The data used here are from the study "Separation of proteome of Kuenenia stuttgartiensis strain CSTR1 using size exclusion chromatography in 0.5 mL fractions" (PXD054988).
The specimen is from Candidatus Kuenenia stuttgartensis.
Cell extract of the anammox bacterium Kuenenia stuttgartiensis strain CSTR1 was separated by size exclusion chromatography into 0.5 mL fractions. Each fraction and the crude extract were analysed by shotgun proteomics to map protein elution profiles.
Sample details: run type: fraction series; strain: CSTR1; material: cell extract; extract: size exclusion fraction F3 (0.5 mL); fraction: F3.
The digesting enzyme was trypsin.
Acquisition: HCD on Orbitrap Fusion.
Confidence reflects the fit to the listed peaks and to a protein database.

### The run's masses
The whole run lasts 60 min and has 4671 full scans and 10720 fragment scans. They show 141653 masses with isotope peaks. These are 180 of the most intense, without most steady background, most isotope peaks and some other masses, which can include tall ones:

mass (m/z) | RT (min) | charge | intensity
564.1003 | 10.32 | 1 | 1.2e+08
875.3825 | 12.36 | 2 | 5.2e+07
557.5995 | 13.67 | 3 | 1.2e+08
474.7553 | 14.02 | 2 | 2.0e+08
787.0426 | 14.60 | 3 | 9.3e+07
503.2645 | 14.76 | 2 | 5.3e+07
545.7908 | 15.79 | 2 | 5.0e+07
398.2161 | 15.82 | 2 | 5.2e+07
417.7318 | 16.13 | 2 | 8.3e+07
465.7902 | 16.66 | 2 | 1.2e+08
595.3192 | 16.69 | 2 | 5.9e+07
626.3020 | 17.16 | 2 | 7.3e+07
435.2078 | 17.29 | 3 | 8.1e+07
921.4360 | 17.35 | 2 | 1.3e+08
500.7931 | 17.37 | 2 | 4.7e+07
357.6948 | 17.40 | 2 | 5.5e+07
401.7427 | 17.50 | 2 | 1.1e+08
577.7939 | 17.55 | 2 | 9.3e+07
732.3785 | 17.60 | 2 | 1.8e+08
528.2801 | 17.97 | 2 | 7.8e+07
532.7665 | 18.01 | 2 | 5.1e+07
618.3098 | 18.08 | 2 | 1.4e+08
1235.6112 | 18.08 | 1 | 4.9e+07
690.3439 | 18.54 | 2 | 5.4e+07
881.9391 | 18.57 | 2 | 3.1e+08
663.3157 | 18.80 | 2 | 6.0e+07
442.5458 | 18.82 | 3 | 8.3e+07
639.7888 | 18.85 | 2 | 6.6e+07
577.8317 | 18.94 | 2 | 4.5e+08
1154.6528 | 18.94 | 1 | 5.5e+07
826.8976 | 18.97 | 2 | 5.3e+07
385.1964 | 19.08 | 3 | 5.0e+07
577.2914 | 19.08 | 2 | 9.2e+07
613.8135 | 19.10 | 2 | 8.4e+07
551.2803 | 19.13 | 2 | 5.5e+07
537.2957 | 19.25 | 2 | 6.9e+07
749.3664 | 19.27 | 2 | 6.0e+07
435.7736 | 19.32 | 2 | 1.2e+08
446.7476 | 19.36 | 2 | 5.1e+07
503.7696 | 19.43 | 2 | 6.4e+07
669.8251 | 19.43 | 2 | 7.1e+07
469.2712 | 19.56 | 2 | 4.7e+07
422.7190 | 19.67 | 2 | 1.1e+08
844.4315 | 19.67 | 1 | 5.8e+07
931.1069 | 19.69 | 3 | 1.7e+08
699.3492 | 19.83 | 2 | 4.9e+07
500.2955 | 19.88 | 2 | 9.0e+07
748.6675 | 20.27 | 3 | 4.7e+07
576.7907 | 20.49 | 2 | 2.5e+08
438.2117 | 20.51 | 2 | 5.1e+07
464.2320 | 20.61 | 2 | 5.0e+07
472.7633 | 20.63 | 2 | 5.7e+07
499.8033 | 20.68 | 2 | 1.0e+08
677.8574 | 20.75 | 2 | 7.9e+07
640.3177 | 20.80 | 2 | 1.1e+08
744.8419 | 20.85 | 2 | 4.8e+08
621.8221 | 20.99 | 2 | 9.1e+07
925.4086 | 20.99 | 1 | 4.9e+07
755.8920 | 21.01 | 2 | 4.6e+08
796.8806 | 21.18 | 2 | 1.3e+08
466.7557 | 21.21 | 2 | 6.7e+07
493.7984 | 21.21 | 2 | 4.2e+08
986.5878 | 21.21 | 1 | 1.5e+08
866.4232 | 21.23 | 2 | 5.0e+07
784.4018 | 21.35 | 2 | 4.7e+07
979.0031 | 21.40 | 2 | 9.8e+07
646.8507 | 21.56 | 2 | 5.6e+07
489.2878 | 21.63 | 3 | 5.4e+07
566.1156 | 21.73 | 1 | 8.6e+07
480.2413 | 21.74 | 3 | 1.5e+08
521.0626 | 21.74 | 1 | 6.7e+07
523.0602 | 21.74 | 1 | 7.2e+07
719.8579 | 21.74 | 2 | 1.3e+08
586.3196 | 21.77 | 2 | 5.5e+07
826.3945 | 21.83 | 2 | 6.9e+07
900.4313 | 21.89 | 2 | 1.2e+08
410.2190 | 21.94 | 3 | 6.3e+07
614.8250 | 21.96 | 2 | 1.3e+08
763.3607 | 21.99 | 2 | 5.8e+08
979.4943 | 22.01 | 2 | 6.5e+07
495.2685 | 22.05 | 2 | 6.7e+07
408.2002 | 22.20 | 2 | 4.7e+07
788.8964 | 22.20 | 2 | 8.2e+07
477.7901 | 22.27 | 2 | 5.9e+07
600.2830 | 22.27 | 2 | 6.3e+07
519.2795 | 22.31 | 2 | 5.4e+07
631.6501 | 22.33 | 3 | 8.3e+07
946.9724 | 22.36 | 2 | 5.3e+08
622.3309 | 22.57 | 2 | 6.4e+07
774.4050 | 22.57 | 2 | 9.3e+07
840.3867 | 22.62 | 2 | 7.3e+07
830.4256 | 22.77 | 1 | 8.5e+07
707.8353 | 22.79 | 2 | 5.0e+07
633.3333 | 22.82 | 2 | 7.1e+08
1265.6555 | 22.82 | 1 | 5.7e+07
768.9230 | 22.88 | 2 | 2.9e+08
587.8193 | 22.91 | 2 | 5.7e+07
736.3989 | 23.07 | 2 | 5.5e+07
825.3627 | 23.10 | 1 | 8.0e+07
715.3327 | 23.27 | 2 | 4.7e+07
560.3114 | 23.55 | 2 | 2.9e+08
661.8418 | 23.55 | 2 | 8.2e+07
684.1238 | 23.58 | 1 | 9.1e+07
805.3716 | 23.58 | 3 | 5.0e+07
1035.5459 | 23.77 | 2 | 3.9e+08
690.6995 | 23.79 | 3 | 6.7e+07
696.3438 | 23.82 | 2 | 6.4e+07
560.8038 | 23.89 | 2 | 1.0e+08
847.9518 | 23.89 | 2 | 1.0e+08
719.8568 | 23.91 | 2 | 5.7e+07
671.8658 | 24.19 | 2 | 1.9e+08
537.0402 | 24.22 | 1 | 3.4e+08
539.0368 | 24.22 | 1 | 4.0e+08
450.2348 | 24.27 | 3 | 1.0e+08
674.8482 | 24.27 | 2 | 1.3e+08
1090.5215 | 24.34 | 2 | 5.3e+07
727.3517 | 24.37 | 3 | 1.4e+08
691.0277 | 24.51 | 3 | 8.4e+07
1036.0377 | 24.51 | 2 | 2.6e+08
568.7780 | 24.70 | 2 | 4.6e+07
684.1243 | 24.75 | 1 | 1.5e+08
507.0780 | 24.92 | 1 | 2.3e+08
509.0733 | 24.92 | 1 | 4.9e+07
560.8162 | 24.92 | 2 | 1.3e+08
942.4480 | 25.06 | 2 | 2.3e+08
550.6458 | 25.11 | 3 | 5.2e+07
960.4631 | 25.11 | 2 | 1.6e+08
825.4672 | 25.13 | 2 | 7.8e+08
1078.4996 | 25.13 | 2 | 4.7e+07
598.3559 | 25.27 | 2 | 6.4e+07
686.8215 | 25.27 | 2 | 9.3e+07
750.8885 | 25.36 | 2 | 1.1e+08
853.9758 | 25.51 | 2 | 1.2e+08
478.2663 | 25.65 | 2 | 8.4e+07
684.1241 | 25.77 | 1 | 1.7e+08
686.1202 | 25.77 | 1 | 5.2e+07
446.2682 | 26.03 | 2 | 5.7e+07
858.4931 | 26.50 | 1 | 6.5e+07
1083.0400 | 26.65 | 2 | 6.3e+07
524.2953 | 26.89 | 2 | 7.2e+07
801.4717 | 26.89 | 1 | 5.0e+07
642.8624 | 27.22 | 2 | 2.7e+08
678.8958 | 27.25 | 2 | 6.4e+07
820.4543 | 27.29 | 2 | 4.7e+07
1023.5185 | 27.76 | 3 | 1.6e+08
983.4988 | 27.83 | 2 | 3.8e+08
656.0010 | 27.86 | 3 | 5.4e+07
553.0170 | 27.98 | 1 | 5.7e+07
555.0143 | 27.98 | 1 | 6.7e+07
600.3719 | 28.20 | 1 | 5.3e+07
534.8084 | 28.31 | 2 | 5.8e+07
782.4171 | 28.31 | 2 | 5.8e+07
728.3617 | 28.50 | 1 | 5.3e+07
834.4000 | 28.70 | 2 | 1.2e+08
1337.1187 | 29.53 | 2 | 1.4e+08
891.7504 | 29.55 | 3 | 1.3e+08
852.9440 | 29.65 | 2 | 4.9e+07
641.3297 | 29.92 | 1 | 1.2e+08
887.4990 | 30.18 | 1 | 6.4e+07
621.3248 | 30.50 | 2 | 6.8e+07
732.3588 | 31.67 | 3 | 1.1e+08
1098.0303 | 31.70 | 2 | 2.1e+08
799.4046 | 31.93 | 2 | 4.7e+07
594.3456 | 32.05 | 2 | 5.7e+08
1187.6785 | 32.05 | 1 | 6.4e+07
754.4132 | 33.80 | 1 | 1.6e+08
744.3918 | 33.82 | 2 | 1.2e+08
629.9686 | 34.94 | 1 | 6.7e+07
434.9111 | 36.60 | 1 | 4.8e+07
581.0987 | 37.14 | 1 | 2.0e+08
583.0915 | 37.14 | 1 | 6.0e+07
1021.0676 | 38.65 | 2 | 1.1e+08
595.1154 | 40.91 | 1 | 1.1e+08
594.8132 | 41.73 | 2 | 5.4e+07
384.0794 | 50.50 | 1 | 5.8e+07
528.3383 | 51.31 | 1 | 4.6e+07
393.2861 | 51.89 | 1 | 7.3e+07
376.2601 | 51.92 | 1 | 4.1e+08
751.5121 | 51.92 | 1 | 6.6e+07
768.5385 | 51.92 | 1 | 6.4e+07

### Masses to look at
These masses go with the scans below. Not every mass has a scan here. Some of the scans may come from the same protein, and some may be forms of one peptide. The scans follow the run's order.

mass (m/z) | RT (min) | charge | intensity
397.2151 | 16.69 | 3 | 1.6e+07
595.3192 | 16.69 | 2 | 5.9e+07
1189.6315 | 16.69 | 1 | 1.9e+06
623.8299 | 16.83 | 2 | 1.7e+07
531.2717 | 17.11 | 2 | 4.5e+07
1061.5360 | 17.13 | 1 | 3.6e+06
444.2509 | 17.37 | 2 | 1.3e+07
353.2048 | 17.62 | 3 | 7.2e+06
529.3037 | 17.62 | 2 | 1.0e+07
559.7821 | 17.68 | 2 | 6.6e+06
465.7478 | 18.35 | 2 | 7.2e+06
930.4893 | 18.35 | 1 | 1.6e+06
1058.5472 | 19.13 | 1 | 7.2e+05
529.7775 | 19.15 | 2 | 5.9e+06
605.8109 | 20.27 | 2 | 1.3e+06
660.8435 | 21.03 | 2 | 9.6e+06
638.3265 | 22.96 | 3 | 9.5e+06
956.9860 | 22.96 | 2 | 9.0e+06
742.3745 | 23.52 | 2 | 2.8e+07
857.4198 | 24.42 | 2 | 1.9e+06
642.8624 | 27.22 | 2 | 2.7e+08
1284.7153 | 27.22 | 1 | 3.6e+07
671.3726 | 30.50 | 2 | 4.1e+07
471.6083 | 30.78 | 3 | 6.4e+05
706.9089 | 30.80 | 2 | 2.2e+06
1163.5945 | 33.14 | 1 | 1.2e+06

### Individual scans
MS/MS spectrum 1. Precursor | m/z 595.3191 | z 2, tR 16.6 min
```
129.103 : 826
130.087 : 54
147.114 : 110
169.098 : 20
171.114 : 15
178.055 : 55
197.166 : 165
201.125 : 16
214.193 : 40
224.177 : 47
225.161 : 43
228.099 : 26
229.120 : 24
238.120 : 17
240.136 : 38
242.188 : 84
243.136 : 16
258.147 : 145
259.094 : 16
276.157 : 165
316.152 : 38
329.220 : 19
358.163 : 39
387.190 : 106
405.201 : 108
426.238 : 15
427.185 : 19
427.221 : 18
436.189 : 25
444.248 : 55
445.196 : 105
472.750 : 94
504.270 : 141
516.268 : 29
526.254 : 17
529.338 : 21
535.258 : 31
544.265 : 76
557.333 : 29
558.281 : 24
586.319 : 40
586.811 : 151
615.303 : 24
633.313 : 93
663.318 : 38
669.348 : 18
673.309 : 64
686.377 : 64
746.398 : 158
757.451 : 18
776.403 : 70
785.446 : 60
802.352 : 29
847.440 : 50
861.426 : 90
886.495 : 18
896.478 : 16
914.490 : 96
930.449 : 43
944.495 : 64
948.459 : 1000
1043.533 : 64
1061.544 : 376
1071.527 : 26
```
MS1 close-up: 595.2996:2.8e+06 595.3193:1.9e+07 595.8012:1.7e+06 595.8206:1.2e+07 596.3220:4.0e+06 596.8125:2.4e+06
What each peak is: {"147.114": "y1", "276.157": "y2", "405.201": "y3", "504.270": "y4", "633.313": "y5", "746.398": "y6", "861.426": "y7", "948.459": "y8", "1061.544": "y9", "242.188": "b2", "329.220": "b3", "444.248": "b4", "557.333": "b5", "686.377": "b6", "785.446": "b7", "914.490": "b8", "1043.533": "b9", "129.103": "y1-18", "130.087": "y1-17", "258.147": "y2-18", "387.190": "y3-18", "615.303": "y5-18", "930.449": "y8-18", "224.177": "b2-18", "225.161": "b2-17", "426.238": "b4-18", "427.221": "b4-17", "669.348": "b6-17", "896.478": "b8-18", "214.193": "a2", "529.338": "a5", "757.451": "a7", "886.495": "a8", "586.319": "parent-18^2+", "586.811": "parent-17^2+", "201.125": "internal IS", "229.120": "internal DI", "243.136": "internal IE", "259.094": "internal EE", "316.152": "internal ISD", "358.163": "internal DIE", "445.196": "internal SDIE"}
Possible identities:
1. KISDIEVEEK, 0.99
From: Exonuclease SbcC (KsCSTR_07100, Q1PZM2, Kuenenia stuttgartiensis)
Looks chimeric with: GTSPALQVC(cam)EK, 2+, precursor 595.30. Ions: y3 436.189, y4 535.258, y5 663.318, y6 776.403, y7 847.440, y8 944.495

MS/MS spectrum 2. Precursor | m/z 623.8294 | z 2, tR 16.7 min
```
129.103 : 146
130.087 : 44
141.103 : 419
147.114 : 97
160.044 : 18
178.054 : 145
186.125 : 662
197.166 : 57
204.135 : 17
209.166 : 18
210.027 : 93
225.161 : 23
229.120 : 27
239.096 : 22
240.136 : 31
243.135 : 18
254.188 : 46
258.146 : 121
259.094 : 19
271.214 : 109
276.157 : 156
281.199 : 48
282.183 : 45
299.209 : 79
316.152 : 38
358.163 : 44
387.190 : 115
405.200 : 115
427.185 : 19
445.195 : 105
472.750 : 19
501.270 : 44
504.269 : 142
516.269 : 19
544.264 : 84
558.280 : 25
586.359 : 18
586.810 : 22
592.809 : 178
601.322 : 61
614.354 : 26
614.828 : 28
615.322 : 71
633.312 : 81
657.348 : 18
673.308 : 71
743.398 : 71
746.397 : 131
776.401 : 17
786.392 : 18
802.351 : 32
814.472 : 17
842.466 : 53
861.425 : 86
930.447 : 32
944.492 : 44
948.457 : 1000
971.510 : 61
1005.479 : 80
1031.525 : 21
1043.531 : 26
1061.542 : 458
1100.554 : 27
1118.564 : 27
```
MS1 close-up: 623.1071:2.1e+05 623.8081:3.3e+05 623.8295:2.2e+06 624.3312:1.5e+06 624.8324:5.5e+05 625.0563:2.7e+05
Relative to scan 1, the neutral mass is about 57.02 Da heavier. Shared peaks include scan 1's y2, y3, y4, y5, y6, y7, y8 and y9. Moved by the same mass: scan 1's b2 to 299.209, b4 to 501.270, b5 to 614.354, b6 to 743.398, b7 to 842.466.
What each peak is: {"147.114": "y1", "276.157": "y2", "405.200": "y3", "504.269": "y4", "633.312": "y5", "746.397": "y6", "861.425": "y7", "948.457": "y8", "1061.542": "y9", "186.125": "b1", "299.209": "b2", "501.270": "b4", "614.354": "b5", "743.398": "b6", "842.466": "b7", "971.510": "b8", "1100.554": "b9", "129.103": "y1-18", "130.087": "y1-17", "258.146": "y2-18", "387.190": "y3-18", "930.447": "y8-18", "1043.531": "y9-18", "281.199": "b2-18", "282.183": "b2-17", "271.214": "a2", "586.359": "a5", "814.472": "a7", "614.828": "parent-18^2+", "615.322": "parent-17^2+", "229.120": "internal DI", "243.135": "internal IE", "259.094": "internal EE", "316.152": "internal ISD", "358.163": "internal DIE", "445.195": "internal SDIE"}
Possible identities:
1. (cam)-KISDIEVEEK, 0.75
2. K(cam)ISDIEVEEK, 0.15
The fragments leave the site open.
From: Exonuclease SbcC (KsCSTR_07100, Q1PZM2, Kuenenia stuttgartiensis)

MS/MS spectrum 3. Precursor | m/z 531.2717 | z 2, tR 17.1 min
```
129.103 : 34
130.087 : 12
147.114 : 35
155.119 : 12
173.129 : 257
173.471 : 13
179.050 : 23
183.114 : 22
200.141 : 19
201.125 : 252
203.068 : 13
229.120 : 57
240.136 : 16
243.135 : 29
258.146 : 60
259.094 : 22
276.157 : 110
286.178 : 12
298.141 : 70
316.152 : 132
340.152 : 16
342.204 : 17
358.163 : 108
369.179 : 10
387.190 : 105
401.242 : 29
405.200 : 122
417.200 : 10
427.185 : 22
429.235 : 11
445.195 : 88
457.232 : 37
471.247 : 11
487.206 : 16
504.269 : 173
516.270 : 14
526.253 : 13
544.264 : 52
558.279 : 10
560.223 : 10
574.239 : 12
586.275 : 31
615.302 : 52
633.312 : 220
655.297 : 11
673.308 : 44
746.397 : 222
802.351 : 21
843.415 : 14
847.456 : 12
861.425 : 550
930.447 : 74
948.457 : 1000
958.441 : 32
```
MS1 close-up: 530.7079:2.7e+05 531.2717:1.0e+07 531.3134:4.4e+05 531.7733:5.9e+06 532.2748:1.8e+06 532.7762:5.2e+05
Compared with scan 1, the neutral mass is about 128.09 Da lighter. The peaks in common include scan 1's y1, y2, y3, y4, y5, y6, y7 and y8. Moved by the same mass: scan 1's b3 to 201.125 (b2 here), b4 to 316.152 (b3 here), b5 to 429.235 (b4 here), b6 to 558.279 (b5 here).
What each peak is: {"147.114": "y1", "276.157": "y2", "405.200": "y3", "504.269": "y4", "633.312": "y5", "746.397": "y6", "861.425": "y7", "948.457": "y8", "201.125": "b2", "316.152": "b3", "429.235": "b4", "558.279": "b5", "129.103": "y1-18", "130.087": "y1-17", "258.146": "y2-18", "387.190": "y3-18", "615.302": "y5-18", "843.415": "y7-18", "930.447": "y8-18", "183.114": "b2-18", "298.141": "b3-18", "173.129": "a2", "401.242": "a4", "203.068": "internal SD", "229.120": "internal DI", "243.135": "internal IE", "259.094": "internal EE", "340.152": "internal DIE-18", "342.204": "internal IEV", "358.163": "internal DIE", "445.195": "internal SDIE", "457.232": "internal DIEV", "471.247": "internal IEVE", "487.206": "internal EVEE"}
Possible identities:
1. ISDIEVEEK, 0.99
From: Exonuclease SbcC (KsCSTR_07100, Q1PZM2, Kuenenia stuttgartiensis)

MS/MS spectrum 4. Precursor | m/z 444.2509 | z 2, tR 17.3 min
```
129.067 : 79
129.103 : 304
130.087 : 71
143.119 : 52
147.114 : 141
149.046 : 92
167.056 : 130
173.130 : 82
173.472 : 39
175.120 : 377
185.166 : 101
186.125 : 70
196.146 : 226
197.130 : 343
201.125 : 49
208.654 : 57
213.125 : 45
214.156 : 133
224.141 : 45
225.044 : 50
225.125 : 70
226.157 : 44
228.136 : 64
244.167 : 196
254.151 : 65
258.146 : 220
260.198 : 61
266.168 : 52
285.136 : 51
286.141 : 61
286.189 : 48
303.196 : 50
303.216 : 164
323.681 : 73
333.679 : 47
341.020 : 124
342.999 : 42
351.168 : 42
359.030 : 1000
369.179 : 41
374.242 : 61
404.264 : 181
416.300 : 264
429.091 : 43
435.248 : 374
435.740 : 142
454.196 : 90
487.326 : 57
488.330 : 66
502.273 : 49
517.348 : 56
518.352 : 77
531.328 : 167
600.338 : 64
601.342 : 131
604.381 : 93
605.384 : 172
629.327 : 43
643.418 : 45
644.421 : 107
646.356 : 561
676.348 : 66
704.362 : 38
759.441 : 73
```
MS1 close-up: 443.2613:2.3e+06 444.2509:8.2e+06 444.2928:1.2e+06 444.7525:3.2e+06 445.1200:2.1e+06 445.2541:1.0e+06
What each peak is: {"175.120": "y1", "303.216": "y2", "416.300": "y3", "531.328": "y4", "266.168": "y4^2+", "646.356": "y5", "323.681": "y5^2+", "759.441": "y6", "286.189": "y2-17", "629.327": "y5-17", "224.141": "b2-18", "225.125": "b2-17", "454.196": "b4-18", "214.156": "a2", "435.248": "parent-18^2+", "435.740": "parent-17^2+"}
Possible identities:
1. QIDDIKR, 0.99
From: Exonuclease SbcC (KsCSTR_07100, Q1PZM2, Kuenenia stuttgartiensis)

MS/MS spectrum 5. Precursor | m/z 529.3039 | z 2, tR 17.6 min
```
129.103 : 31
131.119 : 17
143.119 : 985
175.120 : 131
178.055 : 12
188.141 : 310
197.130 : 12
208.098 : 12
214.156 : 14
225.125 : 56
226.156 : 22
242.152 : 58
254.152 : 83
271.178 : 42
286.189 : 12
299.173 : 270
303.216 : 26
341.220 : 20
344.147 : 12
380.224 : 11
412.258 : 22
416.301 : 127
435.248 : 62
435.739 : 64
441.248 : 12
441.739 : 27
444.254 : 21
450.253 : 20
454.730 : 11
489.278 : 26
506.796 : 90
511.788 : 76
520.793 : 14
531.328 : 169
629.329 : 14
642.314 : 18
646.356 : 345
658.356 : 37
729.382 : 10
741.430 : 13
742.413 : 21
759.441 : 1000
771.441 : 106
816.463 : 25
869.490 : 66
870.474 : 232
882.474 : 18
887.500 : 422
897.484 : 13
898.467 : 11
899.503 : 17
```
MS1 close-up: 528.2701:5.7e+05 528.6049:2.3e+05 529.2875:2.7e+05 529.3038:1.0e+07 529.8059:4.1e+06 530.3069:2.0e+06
Against scan 4, this peptide measures about 170.11 Da heavier. The peaks in common include scan 4's y1, y2, y3, y4, y5 and y6.
What each peak is: {"175.120": "y1", "303.216": "y2", "416.301": "y3", "531.328": "y4", "646.356": "y5", "759.441": "y6", "380.224": "y6^2+", "887.500": "y7", "444.254": "y7^2+", "299.173": "b2", "412.258": "b3", "642.314": "b5", "286.189": "y2-17", "629.329": "y5-17", "741.430": "y6-18", "742.413": "y6-17", "869.490": "y7-18", "870.474": "y7-17", "435.248": "y7-18^2+", "435.739": "y7-17^2+", "143.119": "a1", "271.178": "a2", "520.793": "parent-17^2+", "214.156": "internal QI-28", "242.152": "internal QI", "344.147": "internal IDD"}
Possible identities:
1. (cam)-LQIDDIKR, 0.85
2. something unlisted, 0.15
From: Exonuclease SbcC (KsCSTR_07100, Q1PZM2, Kuenenia stuttgartiensis)

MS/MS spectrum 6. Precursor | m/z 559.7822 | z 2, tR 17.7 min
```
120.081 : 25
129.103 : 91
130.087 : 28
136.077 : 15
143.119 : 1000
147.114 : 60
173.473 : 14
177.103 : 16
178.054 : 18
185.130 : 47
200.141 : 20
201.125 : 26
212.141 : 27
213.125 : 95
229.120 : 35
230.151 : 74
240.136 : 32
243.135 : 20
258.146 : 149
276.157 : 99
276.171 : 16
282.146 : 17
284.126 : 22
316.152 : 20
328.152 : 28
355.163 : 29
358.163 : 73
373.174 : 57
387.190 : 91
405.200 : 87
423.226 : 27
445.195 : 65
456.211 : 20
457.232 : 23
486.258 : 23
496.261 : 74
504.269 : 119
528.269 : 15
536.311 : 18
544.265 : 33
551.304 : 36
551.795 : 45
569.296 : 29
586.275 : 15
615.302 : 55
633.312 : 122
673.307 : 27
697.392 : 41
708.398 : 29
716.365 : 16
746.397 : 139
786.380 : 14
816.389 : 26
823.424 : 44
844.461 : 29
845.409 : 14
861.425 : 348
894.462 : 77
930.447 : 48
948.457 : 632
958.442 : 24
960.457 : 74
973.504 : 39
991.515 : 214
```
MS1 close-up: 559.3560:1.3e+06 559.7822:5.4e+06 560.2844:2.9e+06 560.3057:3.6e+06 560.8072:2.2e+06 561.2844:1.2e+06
Relative to scan 3, this peptide measures about 57.02 Da heavier. The peaks in common include that scan's y1, y2, y3, y4, y5, y6, y7 and y8. Moved by the same mass: scan 3's b2 to 258.146, b3 to 373.174, b4 to 486.258, b5 to 615.302.
What each peak is: {"147.114": "y1", "276.157": "y2", "405.200": "y3", "504.269": "y4", "633.312": "y5", "746.397": "y6", "861.425": "y7", "948.457": "y8", "258.146": "b2", "373.174": "b3", "486.258": "b4", "615.302": "b5", "129.103": "y1-18", "130.087": "y1-17", "387.190": "y3-18", "930.447": "y8-18", "240.136": "b2-18", "355.163": "b3-18", "143.119": "a1", "230.151": "a2", "201.125": "internal DI-28", "229.120": "internal DI", "243.135": "internal IE", "316.152": "internal SDI", "358.163": "internal DIE", "445.195": "internal SDIE", "457.232": "internal DIEV"}
Possible identities:
1. (cam)-ISDIEVEEK, 0.80
2. something unlisted, 0.20
From: Exonuclease SbcC (KsCSTR_07100, Q1PZM2, Kuenenia stuttgartiensis), if the peptide is right

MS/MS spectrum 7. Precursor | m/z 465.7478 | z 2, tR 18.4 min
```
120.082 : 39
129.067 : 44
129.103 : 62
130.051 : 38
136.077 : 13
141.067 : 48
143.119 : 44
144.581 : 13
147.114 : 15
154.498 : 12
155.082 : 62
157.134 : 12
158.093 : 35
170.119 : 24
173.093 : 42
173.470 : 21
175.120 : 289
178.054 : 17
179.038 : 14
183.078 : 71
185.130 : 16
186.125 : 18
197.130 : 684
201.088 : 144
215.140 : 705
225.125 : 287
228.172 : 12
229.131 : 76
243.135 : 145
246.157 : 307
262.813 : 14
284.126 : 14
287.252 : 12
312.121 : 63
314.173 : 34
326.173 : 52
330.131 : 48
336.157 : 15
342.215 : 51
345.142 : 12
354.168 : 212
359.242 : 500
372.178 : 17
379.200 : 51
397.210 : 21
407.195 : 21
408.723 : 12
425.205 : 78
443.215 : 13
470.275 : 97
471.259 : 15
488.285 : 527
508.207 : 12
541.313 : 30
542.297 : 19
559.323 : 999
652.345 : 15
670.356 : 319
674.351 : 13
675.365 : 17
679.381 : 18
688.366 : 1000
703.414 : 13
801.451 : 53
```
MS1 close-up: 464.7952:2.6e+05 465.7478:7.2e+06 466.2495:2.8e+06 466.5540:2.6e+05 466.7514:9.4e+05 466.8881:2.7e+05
What each peak is: {"175.120": "y1", "246.157": "y2", "359.242": "y3", "488.285": "y4", "559.323": "y5", "688.366": "y6", "801.451": "y7", "243.135": "b2", "372.178": "b3", "443.215": "b4", "158.093": "y1-17", "229.131": "y2-17", "342.215": "y3-17", "470.275": "y4-18", "471.259": "y4-17", "541.313": "y5-18", "542.297": "y5-17", "670.356": "y6-18", "225.125": "b2-18", "354.168": "b3-18", "425.205": "b4-18", "215.140": "a2", "157.134": "internal LA-28", "173.093": "internal EA-28", "183.078": "internal EA-18", "185.130": "internal LA", "201.088": "internal EA", "312.121": "internal EAE-18", "314.173": "internal LEA", "330.131": "internal EAE"}
Possible identities:
1. ELEAELAR, 0.99
From: Exonuclease SbcC (KsCSTR_07100, Q1PZM2, Kuenenia stuttgartiensis)

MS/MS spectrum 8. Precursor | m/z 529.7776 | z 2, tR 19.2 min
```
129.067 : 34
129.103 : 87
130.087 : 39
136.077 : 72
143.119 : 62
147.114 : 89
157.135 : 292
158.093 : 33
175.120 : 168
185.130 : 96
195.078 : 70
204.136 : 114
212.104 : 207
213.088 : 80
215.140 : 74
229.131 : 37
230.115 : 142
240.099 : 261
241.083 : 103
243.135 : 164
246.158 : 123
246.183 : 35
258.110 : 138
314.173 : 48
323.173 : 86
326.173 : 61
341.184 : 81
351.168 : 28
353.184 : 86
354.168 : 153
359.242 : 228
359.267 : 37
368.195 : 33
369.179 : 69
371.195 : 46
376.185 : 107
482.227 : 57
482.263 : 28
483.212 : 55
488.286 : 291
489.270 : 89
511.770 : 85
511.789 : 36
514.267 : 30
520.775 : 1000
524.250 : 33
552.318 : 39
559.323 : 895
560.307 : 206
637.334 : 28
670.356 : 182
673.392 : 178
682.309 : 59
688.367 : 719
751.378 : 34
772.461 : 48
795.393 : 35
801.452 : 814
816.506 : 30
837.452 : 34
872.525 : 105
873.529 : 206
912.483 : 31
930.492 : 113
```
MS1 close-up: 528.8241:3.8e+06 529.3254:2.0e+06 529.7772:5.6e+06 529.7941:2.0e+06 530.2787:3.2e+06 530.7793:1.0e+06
Compared with scan 7, the neutral mass is about 128.06 Da heavier. Shared peaks include scan 7's y1, y2, y3, y4, y5, y6 and y7. Moved by the same mass: scan 7's b2 to 371.195 (b3 here).
What each peak is: {"175.120": "y1", "246.158": "y2", "359.242": "y3", "488.286": "y4", "559.323": "y5", "688.367": "y6", "801.452": "y7", "930.492": "y8", "258.110": "b2", "371.195": "b3", "158.093": "y1-17", "229.131": "y2-17", "670.356": "y6-18", "912.483": "y8-18", "240.099": "b2-18", "241.083": "b2-17", "353.184": "b3-18", "354.168": "b3-17", "482.227": "b4-18", "483.212": "b4-17", "682.309": "b6-18", "795.393": "b7-18", "230.115": "a2", "520.775": "parent-18^2+", "157.135": "internal LA-28", "185.130": "internal LA", "215.140": "internal EL-28", "243.135": "internal EL", "314.173": "internal LEA"}
Possible identities:
1. QELEAELAR, 0.99
From: Exonuclease SbcC (KsCSTR_07100, Q1PZM2, Kuenenia stuttgartiensis)

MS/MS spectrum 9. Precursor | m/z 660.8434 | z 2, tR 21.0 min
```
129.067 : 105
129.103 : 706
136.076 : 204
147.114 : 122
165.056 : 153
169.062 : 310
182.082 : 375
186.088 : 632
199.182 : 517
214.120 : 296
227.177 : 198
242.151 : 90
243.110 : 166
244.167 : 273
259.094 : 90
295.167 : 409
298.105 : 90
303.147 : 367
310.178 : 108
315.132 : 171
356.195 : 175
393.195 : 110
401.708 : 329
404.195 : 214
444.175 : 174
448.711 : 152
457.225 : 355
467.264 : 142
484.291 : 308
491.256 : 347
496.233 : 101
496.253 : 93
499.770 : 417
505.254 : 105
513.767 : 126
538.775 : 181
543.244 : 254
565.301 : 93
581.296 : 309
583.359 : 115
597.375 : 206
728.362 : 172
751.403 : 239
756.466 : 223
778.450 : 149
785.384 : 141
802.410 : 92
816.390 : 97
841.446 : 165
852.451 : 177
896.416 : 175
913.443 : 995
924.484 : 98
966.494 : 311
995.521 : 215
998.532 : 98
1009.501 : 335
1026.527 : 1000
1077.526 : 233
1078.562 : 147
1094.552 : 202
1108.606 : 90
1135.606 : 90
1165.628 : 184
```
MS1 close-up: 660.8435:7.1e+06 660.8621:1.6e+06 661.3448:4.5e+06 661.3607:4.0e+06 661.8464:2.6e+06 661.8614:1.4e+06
What each peak is: {"182.082": "y1", "295.167": "y2", "778.450": "y6", "1135.606": "y9", "186.088": "b2", "315.132": "b3", "444.175": "b4", "543.244": "b5", "785.384": "b7", "393.195": "b7^2+", "913.443": "b8", "457.225": "b8^2+", "1026.527": "b9", "513.767": "b9^2+", "169.062": "b2-17", "298.105": "b3-17", "896.416": "b8-17", "448.711": "b8-17^2+", "1009.501": "b9-17", "505.254": "b9-17^2+", "998.532": "a9", "199.182": "internal LI-28", "227.177": "internal LI", "242.151": "internal QL", "243.110": "internal NQ", "259.094": "internal EE", "356.195": "internal NQL", "484.291": "internal KNQL", "136.076": "Imm-Y"}
Possible identities:
1. GQEEVKNQLIY, 0.99
From: Exonuclease SbcC (KsCSTR_07100, Q1PZM2, Kuenenia stuttgartiensis)

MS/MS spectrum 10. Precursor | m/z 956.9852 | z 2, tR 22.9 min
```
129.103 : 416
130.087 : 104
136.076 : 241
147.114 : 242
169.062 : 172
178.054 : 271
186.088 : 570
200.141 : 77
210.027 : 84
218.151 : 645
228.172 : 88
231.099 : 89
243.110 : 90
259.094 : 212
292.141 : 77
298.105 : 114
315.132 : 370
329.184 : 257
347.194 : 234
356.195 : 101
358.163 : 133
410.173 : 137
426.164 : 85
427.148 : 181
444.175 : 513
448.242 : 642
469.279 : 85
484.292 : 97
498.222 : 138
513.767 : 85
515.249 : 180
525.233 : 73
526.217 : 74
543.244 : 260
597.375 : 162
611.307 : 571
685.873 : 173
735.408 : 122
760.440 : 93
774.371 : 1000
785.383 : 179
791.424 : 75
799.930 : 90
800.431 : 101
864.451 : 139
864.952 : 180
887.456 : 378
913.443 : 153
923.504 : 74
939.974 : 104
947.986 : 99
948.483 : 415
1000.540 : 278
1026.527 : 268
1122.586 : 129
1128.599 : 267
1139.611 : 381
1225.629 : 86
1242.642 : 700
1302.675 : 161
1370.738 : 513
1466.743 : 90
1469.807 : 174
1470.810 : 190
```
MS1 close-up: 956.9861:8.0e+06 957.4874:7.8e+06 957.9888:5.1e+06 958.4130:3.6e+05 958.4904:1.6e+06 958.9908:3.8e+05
Relative to scan 9, this peptide measures about 592.28 Da heavier. Recurring here: that scan's b2, b3, b4, b5, b7, b8, b9 and b9^2+. Shifted by that mass: that scan's y1 to 774.371 (y6 here), y2 to 887.456 (y7 here), y6 to 1370.738 (y11 here).
What each peak is: {"147.114": "y1", "218.151": "y2", "347.194": "y3", "448.242": "y4", "611.307": "y5", "774.371": "y6", "887.456": "y7", "1000.540": "y8", "1128.599": "y9", "1242.642": "y10", "1370.738": "y11", "685.873": "y11^2+", "1469.807": "y12", "735.408": "y12^2+", "799.930": "y13^2+", "864.451": "y14^2+", "186.088": "b2", "315.132": "b3", "444.175": "b4", "543.244": "b5", "785.383": "b7", "913.443": "b8", "1026.527": "b9", "513.767": "b9^2+", "1139.611": "b10", "1302.675": "b11", "129.103": "y1-18", "130.087": "y1-17", "200.141": "y2-18", "329.184": "y3-18", "169.062": "b2-17", "298.105": "b3-17", "426.164": "b4-18", "427.148": "b4-17", "525.233": "b5-18", "526.217": "b5-17", "1122.586": "b10-17", "515.249": "a5", "947.986": "parent-18^2+", "948.483": "parent-17^2+", "228.172": "internal VK", "231.099": "internal TE", "243.110": "internal NQ", "259.094": "internal EE", "356.195": "internal NQL", "358.163": "internal EEV", "469.279": "internal NQLI", "484.292": "internal KNQL", "136.076": "Imm-Y", "800.431": "y13^2+ isotope", "864.952": "y14^2+ isotope", "1470.810": "y12 isotope"}
Possible identities:
1. GQEEVKNQLIYYTEAK, 0.99
From: Exonuclease SbcC (KsCSTR_07100, Q1PZM2, Kuenenia stuttgartiensis)

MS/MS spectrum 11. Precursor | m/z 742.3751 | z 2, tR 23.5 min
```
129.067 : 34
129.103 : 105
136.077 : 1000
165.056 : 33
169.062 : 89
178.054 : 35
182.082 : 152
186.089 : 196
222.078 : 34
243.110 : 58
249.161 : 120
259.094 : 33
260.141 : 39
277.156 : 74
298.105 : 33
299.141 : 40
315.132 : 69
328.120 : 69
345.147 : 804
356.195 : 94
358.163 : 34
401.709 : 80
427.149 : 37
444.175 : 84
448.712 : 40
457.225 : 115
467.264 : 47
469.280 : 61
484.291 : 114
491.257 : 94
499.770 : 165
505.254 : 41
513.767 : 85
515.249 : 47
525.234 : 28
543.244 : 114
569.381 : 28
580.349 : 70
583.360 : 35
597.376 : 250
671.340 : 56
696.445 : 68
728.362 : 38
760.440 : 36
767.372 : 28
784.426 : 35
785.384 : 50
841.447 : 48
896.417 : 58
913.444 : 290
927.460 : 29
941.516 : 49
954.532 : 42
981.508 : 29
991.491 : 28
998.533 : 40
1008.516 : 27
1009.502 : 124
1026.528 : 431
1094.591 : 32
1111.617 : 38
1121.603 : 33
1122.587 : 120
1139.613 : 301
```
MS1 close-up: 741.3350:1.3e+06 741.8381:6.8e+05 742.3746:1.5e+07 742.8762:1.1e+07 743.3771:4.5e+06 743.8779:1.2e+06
Against scan 9, this peptide measures about 163.06 Da heavier. The peaks in common include scan 9's b4, b5, b7, b8, b8^2+, b9, b9^2+ and y1. Moved by the same mass: that scan's y6 to 941.516 (y7 here).
What each peak is: {"182.082": "y1", "345.147": "y2", "941.516": "y7", "186.089": "b2", "315.132": "b3", "444.175": "b4", "543.244": "b5", "671.340": "b6", "785.384": "b7", "913.444": "b8", "457.225": "b8^2+", "1026.528": "b9", "513.767": "b9^2+", "1139.613": "b10", "169.062": "b2-17", "298.105": "b3-17", "427.149": "b4-17", "525.234": "b5-18", "767.372": "b7-18", "896.417": "b8-17", "448.712": "b8-17^2+", "1008.516": "b9-18", "1009.502": "b9-17", "505.254": "b9-17^2+", "1121.603": "b10-18", "1122.587": "b10-17", "515.249": "a5", "998.533": "a9", "1111.617": "a10", "243.110": "internal NQ", "249.161": "internal IY-28", "259.094": "internal EE", "277.156": "internal IY", "356.195": "internal NQL", "358.163": "internal EEV", "469.280": "internal NQLI", "484.291": "internal KNQL", "136.077": "Imm-Y"}
Possible identities:
1. GQEEVKNQLIYY, 0.98
From: Exonuclease SbcC (KsCSTR_07100, Q1PZM2, Kuenenia stuttgartiensis)

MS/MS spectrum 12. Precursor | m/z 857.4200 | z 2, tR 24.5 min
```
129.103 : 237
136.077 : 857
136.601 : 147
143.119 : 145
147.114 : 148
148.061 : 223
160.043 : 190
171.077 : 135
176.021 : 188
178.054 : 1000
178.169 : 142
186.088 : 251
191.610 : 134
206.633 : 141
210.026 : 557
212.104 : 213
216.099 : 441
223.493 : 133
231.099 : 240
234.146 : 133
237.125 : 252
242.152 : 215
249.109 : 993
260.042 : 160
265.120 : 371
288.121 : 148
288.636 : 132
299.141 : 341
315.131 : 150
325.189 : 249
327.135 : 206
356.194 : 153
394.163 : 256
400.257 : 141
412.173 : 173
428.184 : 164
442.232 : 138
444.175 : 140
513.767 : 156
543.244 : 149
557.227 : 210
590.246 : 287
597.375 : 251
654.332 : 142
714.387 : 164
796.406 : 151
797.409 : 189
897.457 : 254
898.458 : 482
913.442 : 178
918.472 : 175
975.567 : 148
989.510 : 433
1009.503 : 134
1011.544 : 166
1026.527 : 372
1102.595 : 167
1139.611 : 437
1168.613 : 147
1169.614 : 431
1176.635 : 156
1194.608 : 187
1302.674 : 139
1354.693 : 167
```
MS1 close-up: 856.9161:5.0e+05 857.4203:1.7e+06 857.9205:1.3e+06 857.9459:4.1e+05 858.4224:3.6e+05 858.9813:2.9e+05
Compared with scan 10, this peptide measures about 199.13 Da lighter. Shared peaks include scan 10's b3, b4, b5, b8, b9, b9^2+, b10 and b11. Moved by the same mass: that scan's y3 to 148.061 (y1 here), y4 to 249.109 (y2 here), y5 to 412.173 (y3 here).
What each peak is: {"148.061": "y1", "249.109": "y2", "412.173": "y3", "186.088": "b2", "315.131": "b3", "444.175": "b4", "543.244": "b5", "913.442": "b8", "1026.527": "b9", "513.767": "b9^2+", "1139.611": "b10", "1302.674": "b11", "231.099": "y2-18", "394.163": "y3-18", "557.227": "y4-18", "1009.503": "b9-17", "356.194": "internal NQL", "428.184": "internal YYT", "136.077": "Imm-Y"}
Possible identities:
1. GQEEVKNQLIYYTE, 0.99
From: Exonuclease SbcC (KsCSTR_07100, Q1PZM2, Kuenenia stuttgartiensis)

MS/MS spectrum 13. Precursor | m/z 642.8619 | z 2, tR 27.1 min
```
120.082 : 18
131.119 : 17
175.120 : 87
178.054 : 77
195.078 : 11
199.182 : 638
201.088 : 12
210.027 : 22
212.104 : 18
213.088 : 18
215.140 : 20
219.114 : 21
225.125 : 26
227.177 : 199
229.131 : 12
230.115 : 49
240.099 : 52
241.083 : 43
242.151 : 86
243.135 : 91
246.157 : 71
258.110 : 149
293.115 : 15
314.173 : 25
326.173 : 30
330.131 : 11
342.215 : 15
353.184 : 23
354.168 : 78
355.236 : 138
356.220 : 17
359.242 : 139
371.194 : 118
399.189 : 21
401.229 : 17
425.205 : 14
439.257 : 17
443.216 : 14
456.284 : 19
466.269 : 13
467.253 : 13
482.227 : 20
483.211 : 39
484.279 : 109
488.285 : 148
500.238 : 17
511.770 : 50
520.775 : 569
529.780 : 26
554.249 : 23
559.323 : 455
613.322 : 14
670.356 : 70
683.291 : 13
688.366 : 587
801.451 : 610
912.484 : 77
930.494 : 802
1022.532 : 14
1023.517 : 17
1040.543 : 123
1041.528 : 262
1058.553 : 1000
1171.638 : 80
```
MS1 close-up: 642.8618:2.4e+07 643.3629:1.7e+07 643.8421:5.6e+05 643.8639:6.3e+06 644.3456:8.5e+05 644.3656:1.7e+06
Relative to scan 8, this peptide measures about 226.17 Da heavier. Shared peaks include that scan's y1, y2, y3, y4, y5, y6, y7 and y8. Moved by the same mass: that scan's b2 to 484.279 (b4 here).
What each peak is: {"175.120": "y1", "246.157": "y2", "359.242": "y3", "488.285": "y4", "559.323": "y5", "688.366": "y6", "801.451": "y7", "401.229": "y7^2+", "930.494": "y8", "1058.553": "y9", "529.780": "y9^2+", "1171.638": "y10", "227.177": "b2", "355.236": "b3", "484.279": "b4", "229.131": "y2-17", "342.215": "y3-17", "670.356": "y6-18", "912.484": "y8-18", "1040.543": "y9-18", "1041.528": "y9-17", "520.775": "y9-18^2+", "466.269": "b4-18", "467.253": "b4-17", "199.182": "a2", "456.284": "a4", "201.088": "internal EA", "215.140": "internal EL-28", "225.125": "internal EL-18", "230.115": "internal QE-28", "240.099": "internal QE-18", "242.151": "internal IQ", "243.135": "internal EL", "258.110": "internal QE", "314.173": "internal LEA", "330.131": "internal EAE", "353.184": "internal IQE-18", "371.194": "internal IQE", "443.216": "internal ELEA", "500.238": "internal QELE"}
Possible identities:
1. IIQELEAELAR, 0.99
From: Exonuclease SbcC (KsCSTR_07100, Q1PZM2, Kuenenia stuttgartiensis)

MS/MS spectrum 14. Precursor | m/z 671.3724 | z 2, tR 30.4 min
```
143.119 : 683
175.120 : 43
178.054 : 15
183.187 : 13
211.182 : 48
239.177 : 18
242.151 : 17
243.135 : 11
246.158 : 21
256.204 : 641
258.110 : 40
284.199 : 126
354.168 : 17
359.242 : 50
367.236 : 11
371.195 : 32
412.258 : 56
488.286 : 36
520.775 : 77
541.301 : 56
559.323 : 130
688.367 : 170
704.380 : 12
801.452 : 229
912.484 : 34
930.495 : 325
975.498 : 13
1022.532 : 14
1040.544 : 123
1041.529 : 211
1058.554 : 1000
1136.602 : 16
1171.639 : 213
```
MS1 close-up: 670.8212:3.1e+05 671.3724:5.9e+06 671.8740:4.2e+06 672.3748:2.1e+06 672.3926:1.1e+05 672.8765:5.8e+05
Against scan 13, this peptide measures about 57.02 Da heavier. Shared peaks include scan 13's y3, y4, y5, y6, y7, y8, y9 and y10. Shifted by that mass: scan 13's b2 to 284.199, b3 to 412.258, b4 to 541.301.
What each peak is: {"175.120": "y1", "246.158": "y2", "359.242": "y3", "488.286": "y4", "559.323": "y5", "688.367": "y6", "801.452": "y7", "930.495": "y8", "1058.554": "y9", "1171.639": "y10", "284.199": "b2", "412.258": "b3", "541.301": "b4", "912.484": "y8-18", "1040.544": "y9-18", "1041.529": "y9-17", "520.775": "y9-18^2+", "143.119": "a1", "256.204": "a2", "242.151": "internal IQ", "243.135": "internal EL", "258.110": "internal QE", "371.195": "internal IQE"}
Possible identities:
1. (cam)-IIQELEAELAR, 0.70
2. something unlisted, 0.30
From: Exonuclease SbcC (KsCSTR_07100, Q1PZM2, Kuenenia stuttgartiensis), if the peptide is right

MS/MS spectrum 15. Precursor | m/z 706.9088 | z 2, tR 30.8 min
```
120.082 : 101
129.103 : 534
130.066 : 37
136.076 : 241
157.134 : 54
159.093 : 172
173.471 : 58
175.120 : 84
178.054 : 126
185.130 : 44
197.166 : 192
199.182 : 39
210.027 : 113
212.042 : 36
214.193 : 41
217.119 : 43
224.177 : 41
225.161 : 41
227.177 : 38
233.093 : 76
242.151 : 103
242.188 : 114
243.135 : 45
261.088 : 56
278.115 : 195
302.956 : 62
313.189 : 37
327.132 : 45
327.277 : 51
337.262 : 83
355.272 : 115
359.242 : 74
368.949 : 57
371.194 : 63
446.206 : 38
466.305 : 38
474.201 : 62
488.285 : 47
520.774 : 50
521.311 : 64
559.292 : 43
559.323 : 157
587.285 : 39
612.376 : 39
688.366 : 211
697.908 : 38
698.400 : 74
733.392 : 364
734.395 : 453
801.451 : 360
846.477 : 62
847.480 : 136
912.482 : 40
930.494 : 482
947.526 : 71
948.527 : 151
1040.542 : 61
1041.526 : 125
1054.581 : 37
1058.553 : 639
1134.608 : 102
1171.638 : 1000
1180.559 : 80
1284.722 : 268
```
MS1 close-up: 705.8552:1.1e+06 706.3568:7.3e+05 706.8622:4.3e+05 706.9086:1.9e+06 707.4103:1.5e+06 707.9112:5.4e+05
Compared with scan 13, the neutral mass is about 128.09 Da heavier. Recurring here: scan 13's y3, y4, y5, y6, y7, y8, y9 and y10. Moved by the same mass: scan 13's b2 to 355.272 (b3 here), b4 to 612.376 (b5 here).
What each peak is: {"175.120": "y1", "359.242": "y3", "488.285": "y4", "559.323": "y5", "688.366": "y6", "801.451": "y7", "930.494": "y8", "1058.553": "y9", "1171.638": "y10", "1284.722": "y11", "242.188": "b2", "355.272": "b3", "612.376": "b5", "1054.581": "b9", "912.482": "y8-18", "1040.542": "y9-18", "1041.526": "y9-17", "520.774": "y9-18^2+", "224.177": "b2-18", "225.161": "b2-17", "337.262": "b3-18", "466.305": "b4-17", "214.193": "a2", "327.277": "a3", "697.908": "parent-18^2+", "698.400": "parent-17^2+", "157.134": "internal LA-28", "185.130": "internal LA", "199.182": "internal II-28", "227.177": "internal II", "242.151": "internal IQ", "243.135": "internal EL", "371.194": "internal IQE"}
Possible identities:
1. KIIQELEAELAR, 0.99
From: Exonuclease SbcC (KsCSTR_07100, Q1PZM2, Kuenenia stuttgartiensis)

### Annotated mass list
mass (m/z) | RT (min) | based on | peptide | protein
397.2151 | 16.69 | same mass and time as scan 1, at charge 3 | KISDIEVEEK | Exonuclease SbcC (Q1PZM2)
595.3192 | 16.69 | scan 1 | KISDIEVEEK | Exonuclease SbcC (Q1PZM2)
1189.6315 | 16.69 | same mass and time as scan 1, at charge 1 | KISDIEVEEK | Exonuclease SbcC (Q1PZM2)
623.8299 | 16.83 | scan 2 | (cam)-KISDIEVEEK (site uncertain) | Exonuclease SbcC (Q1PZM2)
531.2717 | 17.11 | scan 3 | ISDIEVEEK | Exonuclease SbcC (Q1PZM2)
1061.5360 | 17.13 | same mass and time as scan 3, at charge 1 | ISDIEVEEK | Exonuclease SbcC (Q1PZM2)
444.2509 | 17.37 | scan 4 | QIDDIKR | Exonuclease SbcC (Q1PZM2)
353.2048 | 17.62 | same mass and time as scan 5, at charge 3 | (cam)-LQIDDIKR | Exonuclease SbcC (Q1PZM2)
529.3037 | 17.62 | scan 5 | (cam)-LQIDDIKR | Exonuclease SbcC (Q1PZM2)
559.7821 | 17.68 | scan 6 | (cam)-ISDIEVEEK (uncertain) | Exonuclease SbcC (Q1PZM2), if the peptide is right
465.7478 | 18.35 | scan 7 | ELEAELAR | Exonuclease SbcC (Q1PZM2)
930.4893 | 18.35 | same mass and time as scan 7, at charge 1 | ELEAELAR | Exonuclease SbcC (Q1PZM2)
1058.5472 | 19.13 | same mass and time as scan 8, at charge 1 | QELEAELAR | Exonuclease SbcC (Q1PZM2)
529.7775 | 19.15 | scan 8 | QELEAELAR | Exonuclease SbcC (Q1PZM2)
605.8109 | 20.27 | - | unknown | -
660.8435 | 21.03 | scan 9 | GQEEVKNQLIY | Exonuclease SbcC (Q1PZM2)
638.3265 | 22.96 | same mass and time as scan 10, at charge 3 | GQEEVKNQLIYYTEAK | Exonuclease SbcC (Q1PZM2)
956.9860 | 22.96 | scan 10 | GQEEVKNQLIYYTEAK | Exonuclease SbcC (Q1PZM2)
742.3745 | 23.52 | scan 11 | GQEEVKNQLIYY | Exonuclease SbcC (Q1PZM2)
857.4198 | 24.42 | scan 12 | GQEEVKNQLIYYTE | Exonuclease SbcC (Q1PZM2)
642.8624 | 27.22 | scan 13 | IIQELEAELAR | Exonuclease SbcC (Q1PZM2)
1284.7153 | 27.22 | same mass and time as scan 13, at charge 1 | IIQELEAELAR | Exonuclease SbcC (Q1PZM2)
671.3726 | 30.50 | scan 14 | (cam)-IIQELEAELAR (uncertain) | Exonuclease SbcC (Q1PZM2), if the peptide is right
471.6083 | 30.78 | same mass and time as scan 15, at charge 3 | KIIQELEAELAR | Exonuclease SbcC (Q1PZM2)
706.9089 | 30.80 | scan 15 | KIIQELEAELAR | Exonuclease SbcC (Q1PZM2)
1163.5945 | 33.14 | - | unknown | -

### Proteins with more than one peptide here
- Scans 1, 2, 3, 4, 5, 7, 8, 9, 10, 11, 12, 13 and 15: 12 peptides of Exonuclease SbcC (KsCSTR_07100, Q1PZM2, Kuenenia stuttgartiensis). These scans cover residues 157-190 and 192-203 of its 269 residues. Scans 6 and 14 may belong here too.